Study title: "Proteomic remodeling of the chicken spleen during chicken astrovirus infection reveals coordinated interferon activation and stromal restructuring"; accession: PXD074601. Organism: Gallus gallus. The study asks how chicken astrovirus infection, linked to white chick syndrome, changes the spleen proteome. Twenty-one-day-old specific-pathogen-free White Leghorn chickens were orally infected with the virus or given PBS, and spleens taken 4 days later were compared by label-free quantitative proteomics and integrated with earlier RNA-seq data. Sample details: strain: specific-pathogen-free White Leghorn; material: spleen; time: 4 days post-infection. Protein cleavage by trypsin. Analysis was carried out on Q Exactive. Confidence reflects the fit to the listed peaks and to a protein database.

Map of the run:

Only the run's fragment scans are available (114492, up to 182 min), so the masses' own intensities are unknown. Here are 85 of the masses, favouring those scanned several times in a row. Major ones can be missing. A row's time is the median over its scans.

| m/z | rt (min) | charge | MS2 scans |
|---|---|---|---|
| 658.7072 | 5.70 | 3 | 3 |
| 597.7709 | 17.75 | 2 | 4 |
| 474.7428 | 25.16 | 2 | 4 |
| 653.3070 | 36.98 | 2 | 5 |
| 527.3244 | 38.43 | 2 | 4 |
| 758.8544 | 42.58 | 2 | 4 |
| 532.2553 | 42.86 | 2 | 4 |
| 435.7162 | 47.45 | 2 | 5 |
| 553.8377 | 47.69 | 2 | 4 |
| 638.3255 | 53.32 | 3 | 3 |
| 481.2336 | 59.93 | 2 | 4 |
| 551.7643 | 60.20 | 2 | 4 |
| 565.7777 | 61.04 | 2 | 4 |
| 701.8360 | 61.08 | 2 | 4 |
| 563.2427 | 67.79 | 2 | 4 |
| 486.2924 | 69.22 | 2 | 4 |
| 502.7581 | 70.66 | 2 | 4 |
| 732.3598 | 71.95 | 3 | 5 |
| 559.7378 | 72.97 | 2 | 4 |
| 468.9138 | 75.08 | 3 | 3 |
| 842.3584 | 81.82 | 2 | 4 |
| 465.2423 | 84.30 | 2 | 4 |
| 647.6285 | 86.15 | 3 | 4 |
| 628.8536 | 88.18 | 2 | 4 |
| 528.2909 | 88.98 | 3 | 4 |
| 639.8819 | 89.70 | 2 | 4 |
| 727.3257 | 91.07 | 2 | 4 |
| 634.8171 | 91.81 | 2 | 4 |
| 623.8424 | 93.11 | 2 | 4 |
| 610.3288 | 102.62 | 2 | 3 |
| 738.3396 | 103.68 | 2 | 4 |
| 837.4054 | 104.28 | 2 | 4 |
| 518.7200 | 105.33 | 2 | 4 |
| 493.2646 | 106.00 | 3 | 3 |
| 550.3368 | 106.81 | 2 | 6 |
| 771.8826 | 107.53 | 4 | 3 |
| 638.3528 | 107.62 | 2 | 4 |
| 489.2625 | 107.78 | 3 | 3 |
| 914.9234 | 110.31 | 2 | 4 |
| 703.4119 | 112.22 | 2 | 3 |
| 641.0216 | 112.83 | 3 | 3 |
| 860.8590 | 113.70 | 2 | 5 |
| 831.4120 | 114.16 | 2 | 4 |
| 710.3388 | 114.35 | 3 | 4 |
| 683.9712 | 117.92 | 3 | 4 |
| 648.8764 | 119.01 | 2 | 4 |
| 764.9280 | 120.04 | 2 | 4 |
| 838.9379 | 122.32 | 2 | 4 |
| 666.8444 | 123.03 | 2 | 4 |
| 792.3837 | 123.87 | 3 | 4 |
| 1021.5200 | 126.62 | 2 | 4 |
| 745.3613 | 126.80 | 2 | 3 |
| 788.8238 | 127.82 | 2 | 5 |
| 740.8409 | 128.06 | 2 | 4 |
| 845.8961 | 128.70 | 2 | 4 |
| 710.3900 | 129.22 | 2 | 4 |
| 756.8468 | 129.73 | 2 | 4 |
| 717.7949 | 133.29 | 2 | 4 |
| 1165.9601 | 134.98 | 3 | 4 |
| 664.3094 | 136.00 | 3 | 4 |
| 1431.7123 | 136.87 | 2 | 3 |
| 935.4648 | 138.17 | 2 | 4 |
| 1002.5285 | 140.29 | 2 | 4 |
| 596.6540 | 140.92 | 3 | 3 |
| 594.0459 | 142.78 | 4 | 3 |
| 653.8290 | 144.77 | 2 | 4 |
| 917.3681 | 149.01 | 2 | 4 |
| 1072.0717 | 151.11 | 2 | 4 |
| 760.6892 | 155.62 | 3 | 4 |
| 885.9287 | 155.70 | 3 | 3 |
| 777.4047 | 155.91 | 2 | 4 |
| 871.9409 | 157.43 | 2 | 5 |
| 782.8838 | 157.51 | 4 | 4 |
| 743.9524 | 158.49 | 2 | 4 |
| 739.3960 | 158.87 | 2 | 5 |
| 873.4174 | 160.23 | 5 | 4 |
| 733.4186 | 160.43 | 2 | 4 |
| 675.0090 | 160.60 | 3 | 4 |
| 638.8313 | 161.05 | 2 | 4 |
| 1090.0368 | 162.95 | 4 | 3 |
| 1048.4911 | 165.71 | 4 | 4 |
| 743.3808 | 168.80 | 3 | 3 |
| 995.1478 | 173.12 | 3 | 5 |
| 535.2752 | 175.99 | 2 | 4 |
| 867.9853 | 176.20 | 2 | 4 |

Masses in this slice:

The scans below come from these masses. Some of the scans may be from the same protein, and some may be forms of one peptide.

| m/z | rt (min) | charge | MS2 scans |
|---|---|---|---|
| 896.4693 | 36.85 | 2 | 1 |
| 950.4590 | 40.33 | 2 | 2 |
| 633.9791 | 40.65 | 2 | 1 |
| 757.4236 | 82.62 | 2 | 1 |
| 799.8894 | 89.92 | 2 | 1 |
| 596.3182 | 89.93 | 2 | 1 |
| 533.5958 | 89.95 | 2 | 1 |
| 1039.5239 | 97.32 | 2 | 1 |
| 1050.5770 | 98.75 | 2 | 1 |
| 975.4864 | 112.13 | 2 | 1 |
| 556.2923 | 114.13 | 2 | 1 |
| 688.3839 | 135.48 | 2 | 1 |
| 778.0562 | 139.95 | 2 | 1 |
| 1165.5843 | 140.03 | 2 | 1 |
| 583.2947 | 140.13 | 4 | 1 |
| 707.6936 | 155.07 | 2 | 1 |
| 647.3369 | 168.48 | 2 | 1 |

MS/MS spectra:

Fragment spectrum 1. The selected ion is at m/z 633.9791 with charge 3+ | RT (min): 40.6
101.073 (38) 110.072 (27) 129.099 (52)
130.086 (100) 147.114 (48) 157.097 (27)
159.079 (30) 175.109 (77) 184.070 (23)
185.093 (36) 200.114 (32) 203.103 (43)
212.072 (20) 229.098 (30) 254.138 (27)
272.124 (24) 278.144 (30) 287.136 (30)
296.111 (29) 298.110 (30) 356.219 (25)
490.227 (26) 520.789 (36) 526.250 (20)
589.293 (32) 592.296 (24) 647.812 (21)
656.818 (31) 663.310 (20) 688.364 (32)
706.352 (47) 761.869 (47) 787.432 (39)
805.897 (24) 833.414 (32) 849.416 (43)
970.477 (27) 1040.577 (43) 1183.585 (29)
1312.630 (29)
Putative peptide: TTSAQVEGGVHGLHSYEK (99%)
Protein: Inosine-5'-monophosphate dehydrogenase (IMPDH2, A0A1D5PSI2)
Peak assignments:
101.073 (38) [unassigned] 110.072 (27) [Imm-H] 129.099 (52) [unassigned]
130.086 (100) [y1-NH3] 147.114 (48) [y1] 157.097 (27) [GV internal]
159.079 (30) [unassigned] 175.109 (77) [a2] 184.070 (23) [unassigned]
185.093 (36) [b2-H2O] 200.114 (32) [unassigned] 203.103 (43) [b2]
212.072 (20) [unassigned] 229.098 (30) [unassigned] 254.138 (27) [unassigned]
272.124 (24) [b3-H2O] 278.144 (30) [unassigned] 287.136 (30) [SAQ internal]
296.111 (29) [unassigned] 298.110 (30) [unassigned] 356.219 (25) [unassigned]
490.227 (26) [unassigned] 520.789 (36) [unassigned] 526.250 (20) [y4]
589.293 (32) [unassigned] 592.296 (24) [y11++] 647.812 (21) [y12-H2O++]
656.818 (31) [y12++] 663.310 (20) [y5] 688.364 (32) [unassigned]
706.352 (47) [y13++] 761.869 (47) [y14-NH3++] 787.432 (39) [unassigned]
805.897 (24) [y15++] 833.414 (32) [y7] 849.416 (43) [y16++]
970.477 (27) [y8] 1040.577 (43) [unassigned] 1183.585 (29) [y11]
1312.630 (29) [y12]
Probably co-isolated: NNPGVVVVGNDGK (2+, m/z 634.83): 490.227 = y5 | 589.293 = y6 | 688.364 = y7 | 787.432 = y8 | 1040.577 = y11

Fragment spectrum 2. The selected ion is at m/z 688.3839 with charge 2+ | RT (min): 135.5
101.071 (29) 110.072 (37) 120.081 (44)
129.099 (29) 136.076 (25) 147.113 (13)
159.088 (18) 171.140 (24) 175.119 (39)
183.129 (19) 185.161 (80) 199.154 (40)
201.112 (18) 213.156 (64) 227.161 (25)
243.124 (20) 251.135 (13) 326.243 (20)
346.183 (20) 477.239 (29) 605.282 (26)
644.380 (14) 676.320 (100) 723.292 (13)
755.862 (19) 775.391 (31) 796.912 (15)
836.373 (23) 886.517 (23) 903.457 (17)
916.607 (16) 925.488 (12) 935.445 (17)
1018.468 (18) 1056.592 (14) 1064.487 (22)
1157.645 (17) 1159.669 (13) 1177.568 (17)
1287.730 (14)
Putative peptide: AFTGLEILNIER (60%)
Protein: TLR1LA (C4PBV3), if the peptide is right
Peak assignments:
101.071 (29) [unassigned] 110.072 (37) [unassigned] 120.081 (44) [Imm-F]
129.099 (29) [unassigned] 136.076 (25) [unassigned] 147.113 (13) [unassigned]
159.088 (18) [unassigned] 171.140 (24) [unassigned] 175.119 (39) [y1]
183.129 (19) [unassigned] 185.161 (80) [unassigned] 199.154 (40) [unassigned]
201.112 (18) [unassigned] 213.156 (64) [unassigned] 227.161 (25) [unassigned]
243.124 (20) [unassigned] 251.135 (13) [unassigned] 326.243 (20) [unassigned]
346.183 (20) [unassigned] 477.239 (29) [unassigned] 605.282 (26) [unassigned]
644.380 (14) [y5] 676.320 (100) [unassigned] 723.292 (13) [unassigned]
755.862 (19) [unassigned] 775.391 (31) [unassigned] 796.912 (15) [unassigned]
836.373 (23) [unassigned] 886.517 (23) [unassigned] 903.457 (17) [unassigned]
916.607 (16) [unassigned] 925.488 (12) [unassigned] 935.445 (17) [unassigned]
1018.468 (18) [unassigned] 1056.592 (14) [y9] 1064.487 (22) [unassigned]
1157.645 (17) [y10] 1159.669 (13) [unassigned] 1177.568 (17) [unassigned]
1287.730 (14) [unassigned]
Probably co-isolated: VVIEVIC(+45.99)ENVGR (2+, m/z 688.36): 723.292 = y6 | 836.373 = y7 | 935.445 = y8 | 1064.487 = y9 | 1177.568 = y10

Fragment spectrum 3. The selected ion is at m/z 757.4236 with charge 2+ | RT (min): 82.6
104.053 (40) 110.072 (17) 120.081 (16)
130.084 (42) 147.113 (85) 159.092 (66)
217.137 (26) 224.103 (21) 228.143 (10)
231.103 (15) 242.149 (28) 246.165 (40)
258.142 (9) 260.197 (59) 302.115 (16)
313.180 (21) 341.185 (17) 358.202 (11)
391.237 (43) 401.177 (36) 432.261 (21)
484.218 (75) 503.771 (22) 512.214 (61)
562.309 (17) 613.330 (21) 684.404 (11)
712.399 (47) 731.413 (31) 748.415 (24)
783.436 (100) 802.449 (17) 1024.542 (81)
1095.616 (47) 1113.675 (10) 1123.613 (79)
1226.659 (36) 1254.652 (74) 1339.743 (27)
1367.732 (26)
Putative peptide: REDLVVAPSGVMLK (99%)
Protein: Inosine-5'-monophosphate dehydrogenase (IMPDH2, A0A1D5PSI2)
Peak assignments:
104.053 (40) [Imm-M] 110.072 (17) [unassigned] 120.081 (16) [unassigned]
130.084 (42) [y1-NH3] 147.113 (85) [y1] 159.092 (66) [unassigned]
217.137 (26) [unassigned] 224.103 (21) [unassigned] 228.143 (10) [unassigned]
231.103 (15) [unassigned] 242.149 (28) [unassigned] 246.165 (40) [unassigned]
258.142 (9) [unassigned] 260.197 (59) [y2] 302.115 (16) [unassigned]
313.180 (21) [unassigned] 341.185 (17) [PSGV internal] 358.202 (11) [unassigned]
391.237 (43) [y3] 401.177 (36) [b3] 432.261 (21) [unassigned]
484.218 (75) [unassigned] 503.771 (22) [b10-H2O++] 512.214 (61) [unassigned]
562.309 (17) [b11++] 613.330 (21) [b5] 684.404 (11) [a6]
712.399 (47) [b6] 731.413 (31) [y7] 748.415 (24) [p-H2O++]
783.436 (100) [b7] 802.449 (17) [y8] 1024.542 (81) [b10]
1095.616 (47) [a11] 1113.675 (10) [y11] 1123.613 (79) [b11]
1226.659 (36) [a12] 1254.652 (74) [b12] 1339.743 (27) [a13]
1367.732 (26) [b13]

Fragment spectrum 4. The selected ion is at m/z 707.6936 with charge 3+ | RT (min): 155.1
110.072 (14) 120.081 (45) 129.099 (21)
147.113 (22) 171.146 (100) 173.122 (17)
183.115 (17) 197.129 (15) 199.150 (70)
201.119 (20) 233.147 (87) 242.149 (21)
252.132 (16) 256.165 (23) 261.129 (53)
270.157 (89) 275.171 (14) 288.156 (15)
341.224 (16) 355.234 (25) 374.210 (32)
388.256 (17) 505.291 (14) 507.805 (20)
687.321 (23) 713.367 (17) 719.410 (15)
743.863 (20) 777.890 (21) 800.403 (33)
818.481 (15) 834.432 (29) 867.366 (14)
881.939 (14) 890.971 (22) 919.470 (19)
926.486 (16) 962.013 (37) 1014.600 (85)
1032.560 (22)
Putative peptide: FIPYLIAGIQHSC(+45.99)QDIGAK isolated at M+1 (99%)
Protein: Inosine-5'-monophosphate dehydrogenase (IMPDH2, A0A1D5PSI2)
Peak assignments:
110.072 (14) [Imm-H] 120.081 (45) [Imm-F] 129.099 (21) [unassigned]
147.113 (22) [y1] 171.146 (100) [unassigned] 173.122 (17) [unassigned]
183.115 (17) [unassigned] 197.129 (15) [unassigned] 199.150 (70) [unassigned]
201.119 (20) [unassigned] 233.147 (87) [unassigned] 242.149 (21) [unassigned]
252.132 (16) [unassigned] 256.165 (23) [unassigned] 261.129 (53) [unassigned]
270.157 (89) [unassigned] 275.171 (14) [y3] 288.156 (15) [unassigned]
341.224 (16) [unassigned] 355.234 (25) [unassigned] 374.210 (32) [unassigned]
388.256 (17) [y4] 505.291 (14) [unassigned] 507.805 (20) [unassigned]
687.321 (23) [y13++] 713.367 (17) [unassigned] 719.410 (15) [unassigned]
743.863 (20) [y14++] 777.890 (21) [unassigned] 800.403 (33) [y15++]
818.481 (15) [b7] 834.432 (29) [unassigned] 867.366 (14) [y8]
881.939 (14) [y16++] 890.971 (22) [unassigned] 919.470 (19) [unassigned]
926.486 (16) [unassigned] 962.013 (37) [unassigned] 1014.600 (85) [unassigned]
1032.560 (22) [unassigned]

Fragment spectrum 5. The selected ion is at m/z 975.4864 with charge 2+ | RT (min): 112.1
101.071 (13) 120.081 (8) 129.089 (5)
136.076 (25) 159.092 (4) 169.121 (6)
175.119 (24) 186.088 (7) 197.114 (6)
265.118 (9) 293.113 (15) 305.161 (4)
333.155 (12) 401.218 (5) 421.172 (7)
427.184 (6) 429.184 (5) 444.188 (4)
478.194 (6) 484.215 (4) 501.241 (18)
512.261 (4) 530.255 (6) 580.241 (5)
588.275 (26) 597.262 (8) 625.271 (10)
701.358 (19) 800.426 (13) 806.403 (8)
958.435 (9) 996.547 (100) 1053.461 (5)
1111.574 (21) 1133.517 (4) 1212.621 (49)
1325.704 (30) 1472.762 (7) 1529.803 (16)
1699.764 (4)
Putative peptide: YEQGFITDPVVLSPNDR (99%)
Protein: Inosine-5'-monophosphate dehydrogenase (IMPDH2, A0A1D5PSI2)
Peak assignments:
101.071 (13) [Imm-Q] 120.081 (8) [Imm-F] 129.089 (5) [unassigned]
136.076 (25) [Imm-Y] 159.092 (4) [unassigned] 169.121 (6) [unassigned]
175.119 (24) [y1] 186.088 (7) [QG internal] 197.114 (6) [unassigned]
265.118 (9) [a2] 293.113 (15) [b2] 305.161 (4) [unassigned]
333.155 (12) [QGF internal] 401.218 (5) [unassigned] 421.172 (7) [b3]
427.184 (6) [unassigned] 429.184 (5) [unassigned] 444.188 (4) [unassigned]
478.194 (6) [b4] 484.215 (4) [y4-NH3] 501.241 (18) [y4]
512.261 (4) [unassigned] 530.255 (6) [unassigned] 580.241 (5) [unassigned]
588.275 (26) [y5] 597.262 (8) [unassigned] 625.271 (10) [unassigned]
701.358 (19) [y6] 800.426 (13) [y7] 806.403 (8) [unassigned]
958.435 (9) [unassigned] 996.547 (100) [y9] 1053.461 (5) [unassigned]
1111.574 (21) [y10] 1133.517 (4) [b10-NH3] 1212.621 (49) [y11]
1325.704 (30) [y12] 1472.762 (7) [y13] 1529.803 (16) [y14]
1699.764 (4) [unassigned]

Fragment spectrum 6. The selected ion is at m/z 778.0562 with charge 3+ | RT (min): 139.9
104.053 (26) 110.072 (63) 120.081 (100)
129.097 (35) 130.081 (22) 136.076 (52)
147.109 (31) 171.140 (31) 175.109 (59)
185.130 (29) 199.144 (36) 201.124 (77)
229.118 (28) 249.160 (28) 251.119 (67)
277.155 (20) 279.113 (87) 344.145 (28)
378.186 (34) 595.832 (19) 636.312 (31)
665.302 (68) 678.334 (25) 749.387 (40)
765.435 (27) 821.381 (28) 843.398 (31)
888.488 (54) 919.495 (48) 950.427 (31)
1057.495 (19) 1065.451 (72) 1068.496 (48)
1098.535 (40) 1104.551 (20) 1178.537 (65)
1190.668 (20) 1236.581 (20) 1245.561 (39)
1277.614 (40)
Putative peptide: DIDFLKESEHDLPLGEIMTK isolated at M+2 (60%)
Protein: Inosine-5'-monophosphate dehydrogenase (IMPDH2, A0A1D5PSI2), if the peptide is right
Peak assignments:
104.053 (26) [Imm-M] 110.072 (63) [Imm-H] 120.081 (100) [Imm-F]
129.097 (35) [unassigned] 130.081 (22) [unassigned] 136.076 (52) [unassigned]
147.109 (31) [unassigned] 171.140 (31) [unassigned] 175.109 (59) [unassigned]
185.130 (29) [unassigned] 199.144 (36) [unassigned] 201.124 (77) [a2]
229.118 (28) [b2] 249.160 (28) [unassigned] 251.119 (67) [unassigned]
277.155 (20) [unassigned] 279.113 (87) [unassigned] 344.145 (28) [b3]
378.186 (34) [unassigned] 595.832 (19) [unassigned] 636.312 (31) [unassigned]
665.302 (68) [b11++] 678.334 (25) [unassigned] 749.387 (40) [unassigned]
765.435 (27) [unassigned] 821.381 (28) [unassigned] 843.398 (31) [unassigned]
888.488 (54) [y8] 919.495 (48) [unassigned] 950.427 (31) [unassigned]
1057.495 (19) [unassigned] 1065.451 (72) [unassigned] 1068.496 (48) [unassigned]
1098.535 (40) [unassigned] 1104.551 (20) [unassigned] 1178.537 (65) [unassigned]
1190.668 (20) [unassigned] 1236.581 (20) [unassigned] 1245.561 (39) [unassigned]
1277.614 (40) [unassigned]

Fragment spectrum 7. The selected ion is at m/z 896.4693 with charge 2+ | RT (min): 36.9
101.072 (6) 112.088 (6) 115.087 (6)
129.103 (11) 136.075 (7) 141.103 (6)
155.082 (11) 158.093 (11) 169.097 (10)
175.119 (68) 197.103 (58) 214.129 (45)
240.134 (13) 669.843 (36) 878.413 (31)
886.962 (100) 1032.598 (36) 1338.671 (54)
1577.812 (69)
Putative peptide: no reliable match

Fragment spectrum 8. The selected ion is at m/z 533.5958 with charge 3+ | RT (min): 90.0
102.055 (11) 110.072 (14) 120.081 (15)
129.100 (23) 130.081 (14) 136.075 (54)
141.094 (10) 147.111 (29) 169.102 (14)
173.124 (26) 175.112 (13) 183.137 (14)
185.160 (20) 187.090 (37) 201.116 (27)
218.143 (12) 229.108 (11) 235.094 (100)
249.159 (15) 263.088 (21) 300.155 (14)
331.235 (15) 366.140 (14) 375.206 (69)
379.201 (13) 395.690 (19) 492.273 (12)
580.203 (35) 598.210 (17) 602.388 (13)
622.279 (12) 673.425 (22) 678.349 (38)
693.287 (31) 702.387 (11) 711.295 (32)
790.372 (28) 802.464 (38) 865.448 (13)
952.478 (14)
Putative peptide: ESEHDLPLGEIMTK (90%)
Protein: Inosine-5'-monophosphate dehydrogenase (IMPDH2, A0A1D5PSI2)
Peak assignments:
102.055 (11) [a1] 110.072 (14) [Imm-H] 120.081 (15) [unassigned]
129.100 (23) [unassigned] 130.081 (14) [unassigned] 136.075 (54) [unassigned]
141.094 (10) [unassigned] 147.111 (29) [y1] 169.102 (14) [unassigned]
173.124 (26) [unassigned] 175.112 (13) [unassigned] 183.137 (14) [unassigned]
185.160 (20) [unassigned] 187.090 (37) [unassigned] 201.116 (27) [unassigned]
218.143 (12) [unassigned] 229.108 (11) [unassigned] 235.094 (100) [unassigned]
249.159 (15) [unassigned] 263.088 (21) [unassigned] 300.155 (14) [LGE internal]
331.235 (15) [unassigned] 366.140 (14) [unassigned] 375.206 (69) [unassigned]
379.201 (13) [y3] 395.690 (19) [unassigned] 492.273 (12) [unassigned]
580.203 (35) [b5-H2O] 598.210 (17) [b5] 602.388 (13) [unassigned]
622.279 (12) [unassigned] 673.425 (22) [unassigned] 678.349 (38) [y6]
693.287 (31) [b6-H2O] 702.387 (11) [unassigned] 711.295 (32) [b6]
790.372 (28) [unassigned] 802.464 (38) [unassigned] 865.448 (13) [unassigned]
952.478 (14) [unassigned]

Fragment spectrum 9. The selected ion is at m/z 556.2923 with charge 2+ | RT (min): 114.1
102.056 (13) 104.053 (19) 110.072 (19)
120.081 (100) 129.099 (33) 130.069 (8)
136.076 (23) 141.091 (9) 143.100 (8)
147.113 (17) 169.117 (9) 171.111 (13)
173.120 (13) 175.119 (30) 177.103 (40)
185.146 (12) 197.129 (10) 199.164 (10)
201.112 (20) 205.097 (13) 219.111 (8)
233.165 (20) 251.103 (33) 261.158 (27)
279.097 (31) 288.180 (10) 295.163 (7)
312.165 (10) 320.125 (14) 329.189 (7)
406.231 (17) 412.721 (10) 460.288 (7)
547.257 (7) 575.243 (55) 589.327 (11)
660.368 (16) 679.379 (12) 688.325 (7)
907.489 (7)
Putative peptide: GFDLTVAFNK (99%)
Protein: Major histocompatibility complex B, class II beta chain DMB2 (DMB2, A0A8V0XAR1)
Peak assignments:
102.056 (13) [unassigned] 104.053 (19) [unassigned] 110.072 (19) [unassigned]
120.081 (100) [Imm-F] 129.099 (33) [unassigned] 130.069 (8) [unassigned]
136.076 (23) [unassigned] 141.091 (9) [unassigned] 143.100 (8) [unassigned]
147.113 (17) [y1] 169.117 (9) [unassigned] 171.111 (13) [unassigned]
173.120 (13) [unassigned] 175.119 (30) [unassigned] 177.103 (40) [a2]
185.146 (12) [unassigned] 197.129 (10) [unassigned] 199.164 (10) [unassigned]
201.112 (20) [unassigned] 205.097 (13) [b2] 219.111 (8) [unassigned]
233.165 (20) [unassigned] 251.103 (33) [unassigned] 261.158 (27) [y2]
279.097 (31) [unassigned] 288.180 (10) [unassigned] 295.163 (7) [unassigned]
312.165 (10) [unassigned] 320.125 (14) [b3] 329.189 (7) [unassigned]
406.231 (17) [unassigned] 412.721 (10) [unassigned] 460.288 (7) [unassigned]
547.257 (7) [unassigned] 575.243 (55) [unassigned] 589.327 (11) [unassigned]
660.368 (16) [unassigned] 679.379 (12) [y6] 688.325 (7) [unassigned]
907.489 (7) [y8]

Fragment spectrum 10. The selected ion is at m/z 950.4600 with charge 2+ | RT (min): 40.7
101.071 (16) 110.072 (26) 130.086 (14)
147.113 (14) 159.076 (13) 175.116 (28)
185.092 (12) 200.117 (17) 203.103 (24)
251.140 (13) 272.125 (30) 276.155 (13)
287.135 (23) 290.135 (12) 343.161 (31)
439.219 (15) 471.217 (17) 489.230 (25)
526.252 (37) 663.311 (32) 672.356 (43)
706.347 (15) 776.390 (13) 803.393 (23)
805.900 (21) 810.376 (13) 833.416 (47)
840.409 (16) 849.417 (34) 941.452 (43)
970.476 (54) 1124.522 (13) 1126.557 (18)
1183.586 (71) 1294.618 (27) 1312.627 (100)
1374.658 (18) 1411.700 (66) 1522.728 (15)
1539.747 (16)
Same neutral mass as scan 1, in a different charge state and at about the same time. Shared peaks include that scan's y5, y7, y8, y11, y12, y13++, y15++ and y16++.
Putative peptide: TTSAQVEGGVHGLHSYEK (99%)
Protein: Inosine-5'-monophosphate dehydrogenase (IMPDH2, A0A1D5PSI2)
Peak assignments:
101.071 (16) [Imm-Q] 110.072 (26) [Imm-H] 130.086 (14) [y1-NH3]
147.113 (14) [y1] 159.076 (13) [SA internal] 175.116 (28) [unassigned]
185.092 (12) [b2-H2O] 200.117 (17) [unassigned] 203.103 (24) [b2]
251.140 (13) [unassigned] 272.125 (30) [b3-H2O] 276.155 (13) [y2]
287.135 (23) [SAQ internal] 290.135 (12) [b3] 343.161 (31) [b4-H2O]
439.219 (15) [y3] 471.217 (17) [b5-H2O] 489.230 (25) [b5]
526.252 (37) [y4] 663.311 (32) [y5] 672.356 (43) [unassigned]
706.347 (15) [y13++] 776.390 (13) [y6] 803.393 (23) [unassigned]
805.900 (21) [y15++] 810.376 (13) [unassigned] 833.416 (47) [y7]
840.409 (16) [y16-H2O++] 849.417 (34) [y16++] 941.452 (43) [p-H2O++]
970.476 (54) [y8] 1124.522 (13) [b12] 1126.557 (18) [y10]
1183.586 (71) [y11] 1294.618 (27) [y12-H2O] 1312.627 (100) [y12]
1374.658 (18) [unassigned] 1411.700 (66) [y13] 1522.728 (15) [y14-NH3]
1539.747 (16) [y14]

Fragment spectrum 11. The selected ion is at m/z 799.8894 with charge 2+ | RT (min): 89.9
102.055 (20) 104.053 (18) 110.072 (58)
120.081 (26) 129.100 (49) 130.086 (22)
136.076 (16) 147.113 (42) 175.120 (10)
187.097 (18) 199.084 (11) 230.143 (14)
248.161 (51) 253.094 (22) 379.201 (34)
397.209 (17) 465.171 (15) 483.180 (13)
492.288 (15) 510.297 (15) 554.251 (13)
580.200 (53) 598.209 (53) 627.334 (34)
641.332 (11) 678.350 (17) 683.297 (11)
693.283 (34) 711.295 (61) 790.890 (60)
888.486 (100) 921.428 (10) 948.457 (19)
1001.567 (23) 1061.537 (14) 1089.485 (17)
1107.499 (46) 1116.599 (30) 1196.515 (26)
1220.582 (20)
The same neutral mass as scan 8, in a different charge state and at about the same time. Shared peaks include scan 8's b5, b6, y1, y3 and y6.
Putative peptide: ESEHDLPLGEIMTK (99%)
Protein: Inosine-5'-monophosphate dehydrogenase (IMPDH2, A0A1D5PSI2)
Peak assignments:
102.055 (20) [a1] 104.053 (18) [Imm-M] 110.072 (58) [Imm-H]
120.081 (26) [unassigned] 129.100 (49) [unassigned] 130.086 (22) [y1-NH3]
136.076 (16) [unassigned] 147.113 (42) [y1] 175.120 (10) [unassigned]
187.097 (18) [unassigned] 199.084 (11) [unassigned] 230.143 (14) [unassigned]
248.161 (51) [y2] 253.094 (22) [HD internal] 379.201 (34) [y3]
397.209 (17) [PLGE internal] 465.171 (15) [b4-H2O] 483.180 (13) [b4]
492.288 (15) [y4] 510.297 (15) [unassigned] 554.251 (13) [b10++]
580.200 (53) [b5-H2O] 598.209 (53) [b5] 627.334 (34) [y11++]
641.332 (11) [PLGEIM internal] 678.350 (17) [y6] 683.297 (11) [a6]
693.283 (34) [b6-H2O] 711.295 (61) [b6] 790.890 (60) [p-H2O++]
888.486 (100) [y8] 921.428 (10) [b8] 948.457 (19) [unassigned]
1001.567 (23) [y9] 1061.537 (14) [unassigned] 1089.485 (17) [b10-H2O]
1107.499 (46) [b10] 1116.599 (30) [y10] 1196.515 (26) [unassigned]
1220.582 (20) [b11]

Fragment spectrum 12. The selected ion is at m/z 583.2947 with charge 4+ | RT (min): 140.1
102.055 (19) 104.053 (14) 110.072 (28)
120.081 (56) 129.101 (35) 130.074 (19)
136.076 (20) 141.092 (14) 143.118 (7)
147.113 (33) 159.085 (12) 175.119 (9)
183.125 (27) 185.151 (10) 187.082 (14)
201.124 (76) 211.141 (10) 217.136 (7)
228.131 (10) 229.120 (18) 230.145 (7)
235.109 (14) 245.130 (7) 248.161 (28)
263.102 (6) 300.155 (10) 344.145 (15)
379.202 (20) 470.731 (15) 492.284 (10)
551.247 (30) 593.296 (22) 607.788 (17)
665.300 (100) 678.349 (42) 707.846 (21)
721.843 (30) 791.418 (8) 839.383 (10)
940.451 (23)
Against scan 8, this peptide measures about 731.38 Da heavier. Recurring here: scan 8's y1, y3 and y6.
Putative peptide: DIDFLKESEHDLPLGEIMTK (99%)
Protein: Inosine-5'-monophosphate dehydrogenase (IMPDH2, A0A1D5PSI2)
Peak assignments:
102.055 (19) [Imm-E] 104.053 (14) [Imm-M] 110.072 (28) [Imm-H]
120.081 (56) [Imm-F] 129.101 (35) [y1-H2O] 130.074 (19) [unassigned]
136.076 (20) [unassigned] 141.092 (14) [unassigned] 143.118 (7) [unassigned]
147.113 (33) [y1] 159.085 (12) [unassigned] 175.119 (9) [unassigned]
183.125 (27) [unassigned] 185.151 (10) [unassigned] 187.082 (14) [unassigned]
201.124 (76) [a2] 211.141 (10) [unassigned] 217.136 (7) [IM-CO internal]
228.131 (10) [unassigned] 229.120 (18) [b2] 230.145 (7) [unassigned]
235.109 (14) [DF-CO internal] 245.130 (7) [IM internal] 248.161 (28) [y2]
263.102 (6) [DF internal] 300.155 (10) [LGE internal] 344.145 (15) [b3]
379.202 (20) [y3] 470.731 (15) [unassigned] 492.284 (10) [y4]
551.247 (30) [unassigned] 593.296 (22) [unassigned] 607.788 (17) [b10++]
665.300 (100) [b11++] 678.349 (42) [y6] 707.846 (21) [unassigned]
721.843 (30) [b12++] 791.418 (8) [unassigned] 839.383 (10) [unassigned]
940.451 (23) [unassigned]

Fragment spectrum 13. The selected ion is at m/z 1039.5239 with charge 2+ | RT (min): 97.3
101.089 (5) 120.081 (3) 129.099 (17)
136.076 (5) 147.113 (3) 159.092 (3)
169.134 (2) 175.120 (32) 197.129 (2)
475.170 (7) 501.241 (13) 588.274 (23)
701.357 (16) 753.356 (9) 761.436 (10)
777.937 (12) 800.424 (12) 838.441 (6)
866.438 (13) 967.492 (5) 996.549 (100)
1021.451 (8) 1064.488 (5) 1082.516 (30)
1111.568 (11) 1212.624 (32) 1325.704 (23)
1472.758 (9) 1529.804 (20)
Compared with scan 5, the neutral mass is about 128.07 Da heavier. Shared peaks include that scan's y6, y7, y9, y10, y11, y12, y13 and y14.
Putative peptide: KYEQGFITDPVVLSPNDR (90%)
Protein: Inosine-5'-monophosphate dehydrogenase (IMPDH2, A0A1D5PSI2)
Peak assignments:
101.089 (5) [unassigned] 120.081 (3) [Imm-F] 129.099 (17) [unassigned]
136.076 (5) [Imm-Y] 147.113 (3) [unassigned] 159.092 (3) [unassigned]
169.134 (2) [PV-CO internal] 175.120 (32) [y1] 197.129 (2) [PV internal]
475.170 (7) [unassigned] 501.241 (13) [y4] 588.274 (23) [y5]
701.357 (16) [y6] 753.356 (9) [b6] 761.436 (10) [unassigned]
777.937 (12) [unassigned] 800.424 (12) [y7] 838.441 (6) [a7]
866.438 (13) [b7] 967.492 (5) [b8] 996.549 (100) [y9]
1021.451 (8) [unassigned] 1064.488 (5) [unassigned] 1082.516 (30) [b9]
1111.568 (11) [y10] 1212.624 (32) [y11] 1325.704 (23) [y12]
1472.758 (9) [y13] 1529.804 (20) [y14]

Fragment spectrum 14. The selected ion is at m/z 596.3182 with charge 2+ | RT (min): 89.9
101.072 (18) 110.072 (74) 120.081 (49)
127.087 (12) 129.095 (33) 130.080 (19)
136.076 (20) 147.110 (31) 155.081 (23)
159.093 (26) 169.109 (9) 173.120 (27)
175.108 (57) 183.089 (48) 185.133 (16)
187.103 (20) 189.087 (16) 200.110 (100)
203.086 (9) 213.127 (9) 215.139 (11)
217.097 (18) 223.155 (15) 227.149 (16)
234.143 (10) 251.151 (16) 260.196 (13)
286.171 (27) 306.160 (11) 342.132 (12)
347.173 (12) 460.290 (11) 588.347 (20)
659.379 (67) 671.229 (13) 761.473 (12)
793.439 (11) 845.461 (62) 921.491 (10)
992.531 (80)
Putative peptide: AQFWAQTALR (99%)
Protein: Major histocompatibility complex B, class II beta chain DMB2 (DMB2, A0A8V0XAR1)
Peak assignments:
101.072 (18) [Imm-Q] 110.072 (74) [unassigned] 120.081 (49) [Imm-F]
127.087 (12) [unassigned] 129.095 (33) [unassigned] 130.080 (19) [unassigned]
136.076 (20) [unassigned] 147.110 (31) [unassigned] 155.081 (23) [unassigned]
159.093 (26) [Imm-W] 169.109 (9) [unassigned] 173.120 (27) [unassigned]
175.108 (57) [unassigned] 183.089 (48) [unassigned] 185.133 (16) [unassigned]
187.103 (20) [unassigned] 189.087 (16) [unassigned] 200.110 (100) [unassigned]
203.086 (9) [unassigned] 213.127 (9) [unassigned] 215.139 (11) [unassigned]
217.097 (18) [unassigned] 223.155 (15) [unassigned] 227.149 (16) [unassigned]
234.143 (10) [unassigned] 251.151 (16) [unassigned] 260.196 (13) [unassigned]
286.171 (27) [unassigned] 306.160 (11) [unassigned] 342.132 (12) [unassigned]
347.173 (12) [b3] 460.290 (11) [y4] 588.347 (20) [y5]
659.379 (67) [y6] 671.229 (13) [unassigned] 761.473 (12) [unassigned]
793.439 (11) [unassigned] 845.461 (62) [y7] 921.491 (10) [unassigned]
992.531 (80) [y8]

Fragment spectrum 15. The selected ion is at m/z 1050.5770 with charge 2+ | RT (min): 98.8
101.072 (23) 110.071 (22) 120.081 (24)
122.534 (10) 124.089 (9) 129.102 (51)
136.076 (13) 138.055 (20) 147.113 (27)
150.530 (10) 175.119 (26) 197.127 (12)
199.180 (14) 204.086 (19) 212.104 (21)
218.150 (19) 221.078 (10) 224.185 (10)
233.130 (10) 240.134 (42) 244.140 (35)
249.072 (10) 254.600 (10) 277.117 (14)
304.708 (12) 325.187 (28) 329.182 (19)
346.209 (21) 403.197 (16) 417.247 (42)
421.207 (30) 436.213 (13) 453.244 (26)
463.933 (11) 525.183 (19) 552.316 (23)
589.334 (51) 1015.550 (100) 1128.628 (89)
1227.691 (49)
Putative peptide: EKYPNLQVIGGNVVTAAQAK (90%)
Protein: Inosine-5'-monophosphate dehydrogenase (IMPDH2, A0A1D5PSI2)
Peak assignments:
101.072 (23) [Imm-Q] 110.071 (22) [unassigned] 120.081 (24) [unassigned]
122.534 (10) [unassigned] 124.089 (9) [unassigned] 129.102 (51) [y1-H2O]
136.076 (13) [Imm-Y] 138.055 (20) [unassigned] 147.113 (27) [y1]
150.530 (10) [unassigned] 175.119 (26) [unassigned] 197.127 (12) [unassigned]
199.180 (14) [unassigned] 204.086 (19) [unassigned] 212.104 (21) [PN internal]
218.150 (19) [y2] 221.078 (10) [unassigned] 224.185 (10) [unassigned]
233.130 (10) [unassigned] 240.134 (42) [b2-H2O] 244.140 (35) [unassigned]
249.072 (10) [unassigned] 254.600 (10) [unassigned] 277.117 (14) [unassigned]
304.708 (12) [unassigned] 325.187 (28) [PNL internal] 329.182 (19) [y3-NH3]
346.209 (21) [y3] 403.197 (16) [b3-H2O] 417.247 (42) [y4]
421.207 (30) [b3] 436.213 (13) [unassigned] 453.244 (26) [PNLQ internal]
463.933 (11) [unassigned] 525.183 (19) [unassigned] 552.316 (23) [PNLQV internal]
589.334 (51) [y6] 1015.550 (100) [y11] 1128.628 (89) [y12]
1227.691 (49) [y13]

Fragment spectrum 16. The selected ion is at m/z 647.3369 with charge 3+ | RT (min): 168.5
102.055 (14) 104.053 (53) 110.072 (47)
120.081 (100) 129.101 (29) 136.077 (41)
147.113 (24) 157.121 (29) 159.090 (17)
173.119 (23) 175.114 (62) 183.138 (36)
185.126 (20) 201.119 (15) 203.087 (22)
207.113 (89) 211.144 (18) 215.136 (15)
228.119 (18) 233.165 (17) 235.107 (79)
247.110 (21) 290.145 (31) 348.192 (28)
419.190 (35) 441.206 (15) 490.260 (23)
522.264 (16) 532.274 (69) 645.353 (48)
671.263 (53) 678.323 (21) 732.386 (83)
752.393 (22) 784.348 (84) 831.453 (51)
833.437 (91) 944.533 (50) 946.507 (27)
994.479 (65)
Putative peptide: IAAEHC(+45.99)IPLLTSLLEDR (99%)
Protein: Exportin-4 (XPO4, Q5ZMR9)
Peak assignments:
102.055 (14) [Imm-E] 104.053 (53) [unassigned] 110.072 (47) [Imm-H]
120.081 (100) [unassigned] 129.101 (29) [unassigned] 136.077 (41) [unassigned]
147.113 (24) [unassigned] 157.121 (29) [unassigned] 159.090 (17) [unassigned]
173.119 (23) [unassigned] 175.114 (62) [unassigned] 183.138 (36) [unassigned]
185.126 (20) [b2] 201.119 (15) [unassigned] 203.087 (22) [unassigned]
207.113 (89) [unassigned] 211.144 (18) [IP internal] 215.136 (15) [unassigned]
228.119 (18) [unassigned] 233.165 (17) [unassigned] 235.107 (79) [unassigned]
247.110 (21) [unassigned] 290.145 (31) [y2] 348.192 (28) [unassigned]
419.190 (35) [y3] 441.206 (15) [b8++] 490.260 (23) [unassigned]
522.264 (16) [b5] 532.274 (69) [y4] 645.353 (48) [y5]
671.263 (53) [b6] 678.323 (21) [unassigned] 732.386 (83) [y6]
752.393 (22) [b14-H2O++] 784.348 (84) [b7] 831.453 (51) [unassigned]
833.437 (91) [y7] 944.533 (50) [unassigned] 946.507 (27) [y8]
994.479 (65) [b9]
Probably co-isolated: SFLLDLLNATGK (2+, m/z 646.37): 147.113 = y1 | 235.107 = b2 | 348.192 = b3 | 490.260 = y5 | 831.453 = y8 | 944.533 = y9

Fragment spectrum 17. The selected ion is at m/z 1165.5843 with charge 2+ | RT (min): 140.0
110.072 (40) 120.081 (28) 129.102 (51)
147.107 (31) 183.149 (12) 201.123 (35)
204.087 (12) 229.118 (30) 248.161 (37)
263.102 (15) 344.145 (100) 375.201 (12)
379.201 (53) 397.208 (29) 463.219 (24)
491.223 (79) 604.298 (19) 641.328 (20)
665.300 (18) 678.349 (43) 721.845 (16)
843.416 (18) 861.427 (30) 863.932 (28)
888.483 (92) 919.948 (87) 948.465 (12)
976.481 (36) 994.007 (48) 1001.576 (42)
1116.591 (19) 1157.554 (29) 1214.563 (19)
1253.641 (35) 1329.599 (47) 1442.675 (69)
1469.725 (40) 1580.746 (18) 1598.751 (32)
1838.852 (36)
Same neutral mass as scan 12, in a different charge state and at about the same time. Shared peaks include that scan's b2, b3, b11++, b12++, y2, y3 and y6.
Putative peptide: DIDFLKESEHDLPLGEIMTK (99%)
Protein: Inosine-5'-monophosphate dehydrogenase (IMPDH2, A0A1D5PSI2)
Peak assignments:
110.072 (40) [Imm-H] 120.081 (28) [Imm-F] 129.102 (51) [y1-H2O]
147.107 (31) [unassigned] 183.149 (12) [unassigned] 201.123 (35) [a2]
204.087 (12) [unassigned] 229.118 (30) [b2] 248.161 (37) [y2]
263.102 (15) [DF internal] 344.145 (100) [b3] 375.201 (12) [unassigned]
379.201 (53) [y3] 397.208 (29) [PLGE internal] 463.219 (24) [a4]
491.223 (79) [b4] 604.298 (19) [b5] 641.328 (20) [PLGEIM internal]
665.300 (18) [b11++] 678.349 (43) [y6] 721.845 (16) [b12++]
843.416 (18) [b7-H2O] 861.427 (30) [b7] 863.932 (28) [y15++]
888.483 (92) [y8] 919.948 (87) [b16++] 948.465 (12) [b8]
976.481 (36) [b17++] 994.007 (48) [y17++] 1001.576 (42) [y9]
1116.591 (19) [y10] 1157.554 (29) [unassigned] 1214.563 (19) [b10]
1253.641 (35) [y11] 1329.599 (47) [b11] 1442.675 (69) [b12]
1469.725 (40) [y13] 1580.746 (18) [y14-H2O] 1598.751 (32) [y14]
1838.852 (36) [b16]

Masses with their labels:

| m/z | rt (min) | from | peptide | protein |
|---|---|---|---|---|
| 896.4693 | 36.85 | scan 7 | not assigned | - |
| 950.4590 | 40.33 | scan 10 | TTSAQVEGGVHGLHSYEK | IMPDH2 |
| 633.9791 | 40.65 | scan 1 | TTSAQVEGGVHGLHSYEK | IMPDH2 |
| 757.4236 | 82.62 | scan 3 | REDLVVAPSGVMLK | IMPDH2 |
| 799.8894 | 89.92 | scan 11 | ESEHDLPLGEIMTK | IMPDH2 |
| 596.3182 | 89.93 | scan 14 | AQFWAQTALR | DMB2 |
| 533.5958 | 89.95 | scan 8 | ESEHDLPLGEIMTK | IMPDH2 |
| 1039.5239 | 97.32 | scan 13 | KYEQGFITDPVVLSPNDR | IMPDH2 |
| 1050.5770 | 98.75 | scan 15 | EKYPNLQVIGGNVVTAAQAK | IMPDH2 |
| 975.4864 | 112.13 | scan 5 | YEQGFITDPVVLSPNDR | IMPDH2 |
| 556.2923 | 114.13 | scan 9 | GFDLTVAFNK | DMB2 |
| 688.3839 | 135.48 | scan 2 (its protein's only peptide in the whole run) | AFTGLEILNIER (uncertain) | TLR1LA (C4PBV3), if the peptide is right (rests on one peptide) |
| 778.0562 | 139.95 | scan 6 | DIDFLKESEHDLPLGEIMTK isolated at M+2 (uncertain) | IMPDH2, if the peptide is right |
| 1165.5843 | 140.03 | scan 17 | DIDFLKESEHDLPLGEIMTK | IMPDH2 |
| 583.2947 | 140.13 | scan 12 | DIDFLKESEHDLPLGEIMTK | IMPDH2 |
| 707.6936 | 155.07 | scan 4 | FIPYLIAGIQHSC(+45.99)QDIGAK isolated at M+1 | IMPDH2 |
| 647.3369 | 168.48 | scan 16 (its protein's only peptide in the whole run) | IAAEHC(+45.99)IPLLTSLLEDR | XPO4 (rests on one peptide) |

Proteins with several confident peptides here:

- Scans 1, 3, 4, 5, 8, 10, 11, 12, 13, 15 and 17: 8 peptides of Inosine-5'-monophosphate dehydrogenase (IMPDH2, A0A1D5PSI2). These scans cover residues 109-126, 162-195, 292-311, 480-498 and 518-535 of its 538 residues. Scan 6 may belong here too.
- Scans 9 and 14: 2 peptides of Major histocompatibility complex B, class II beta chain DMB2 (DMB2, A0A8V0XAR1). These scans cover residues 37-46 and 100-109 of its 260 residues.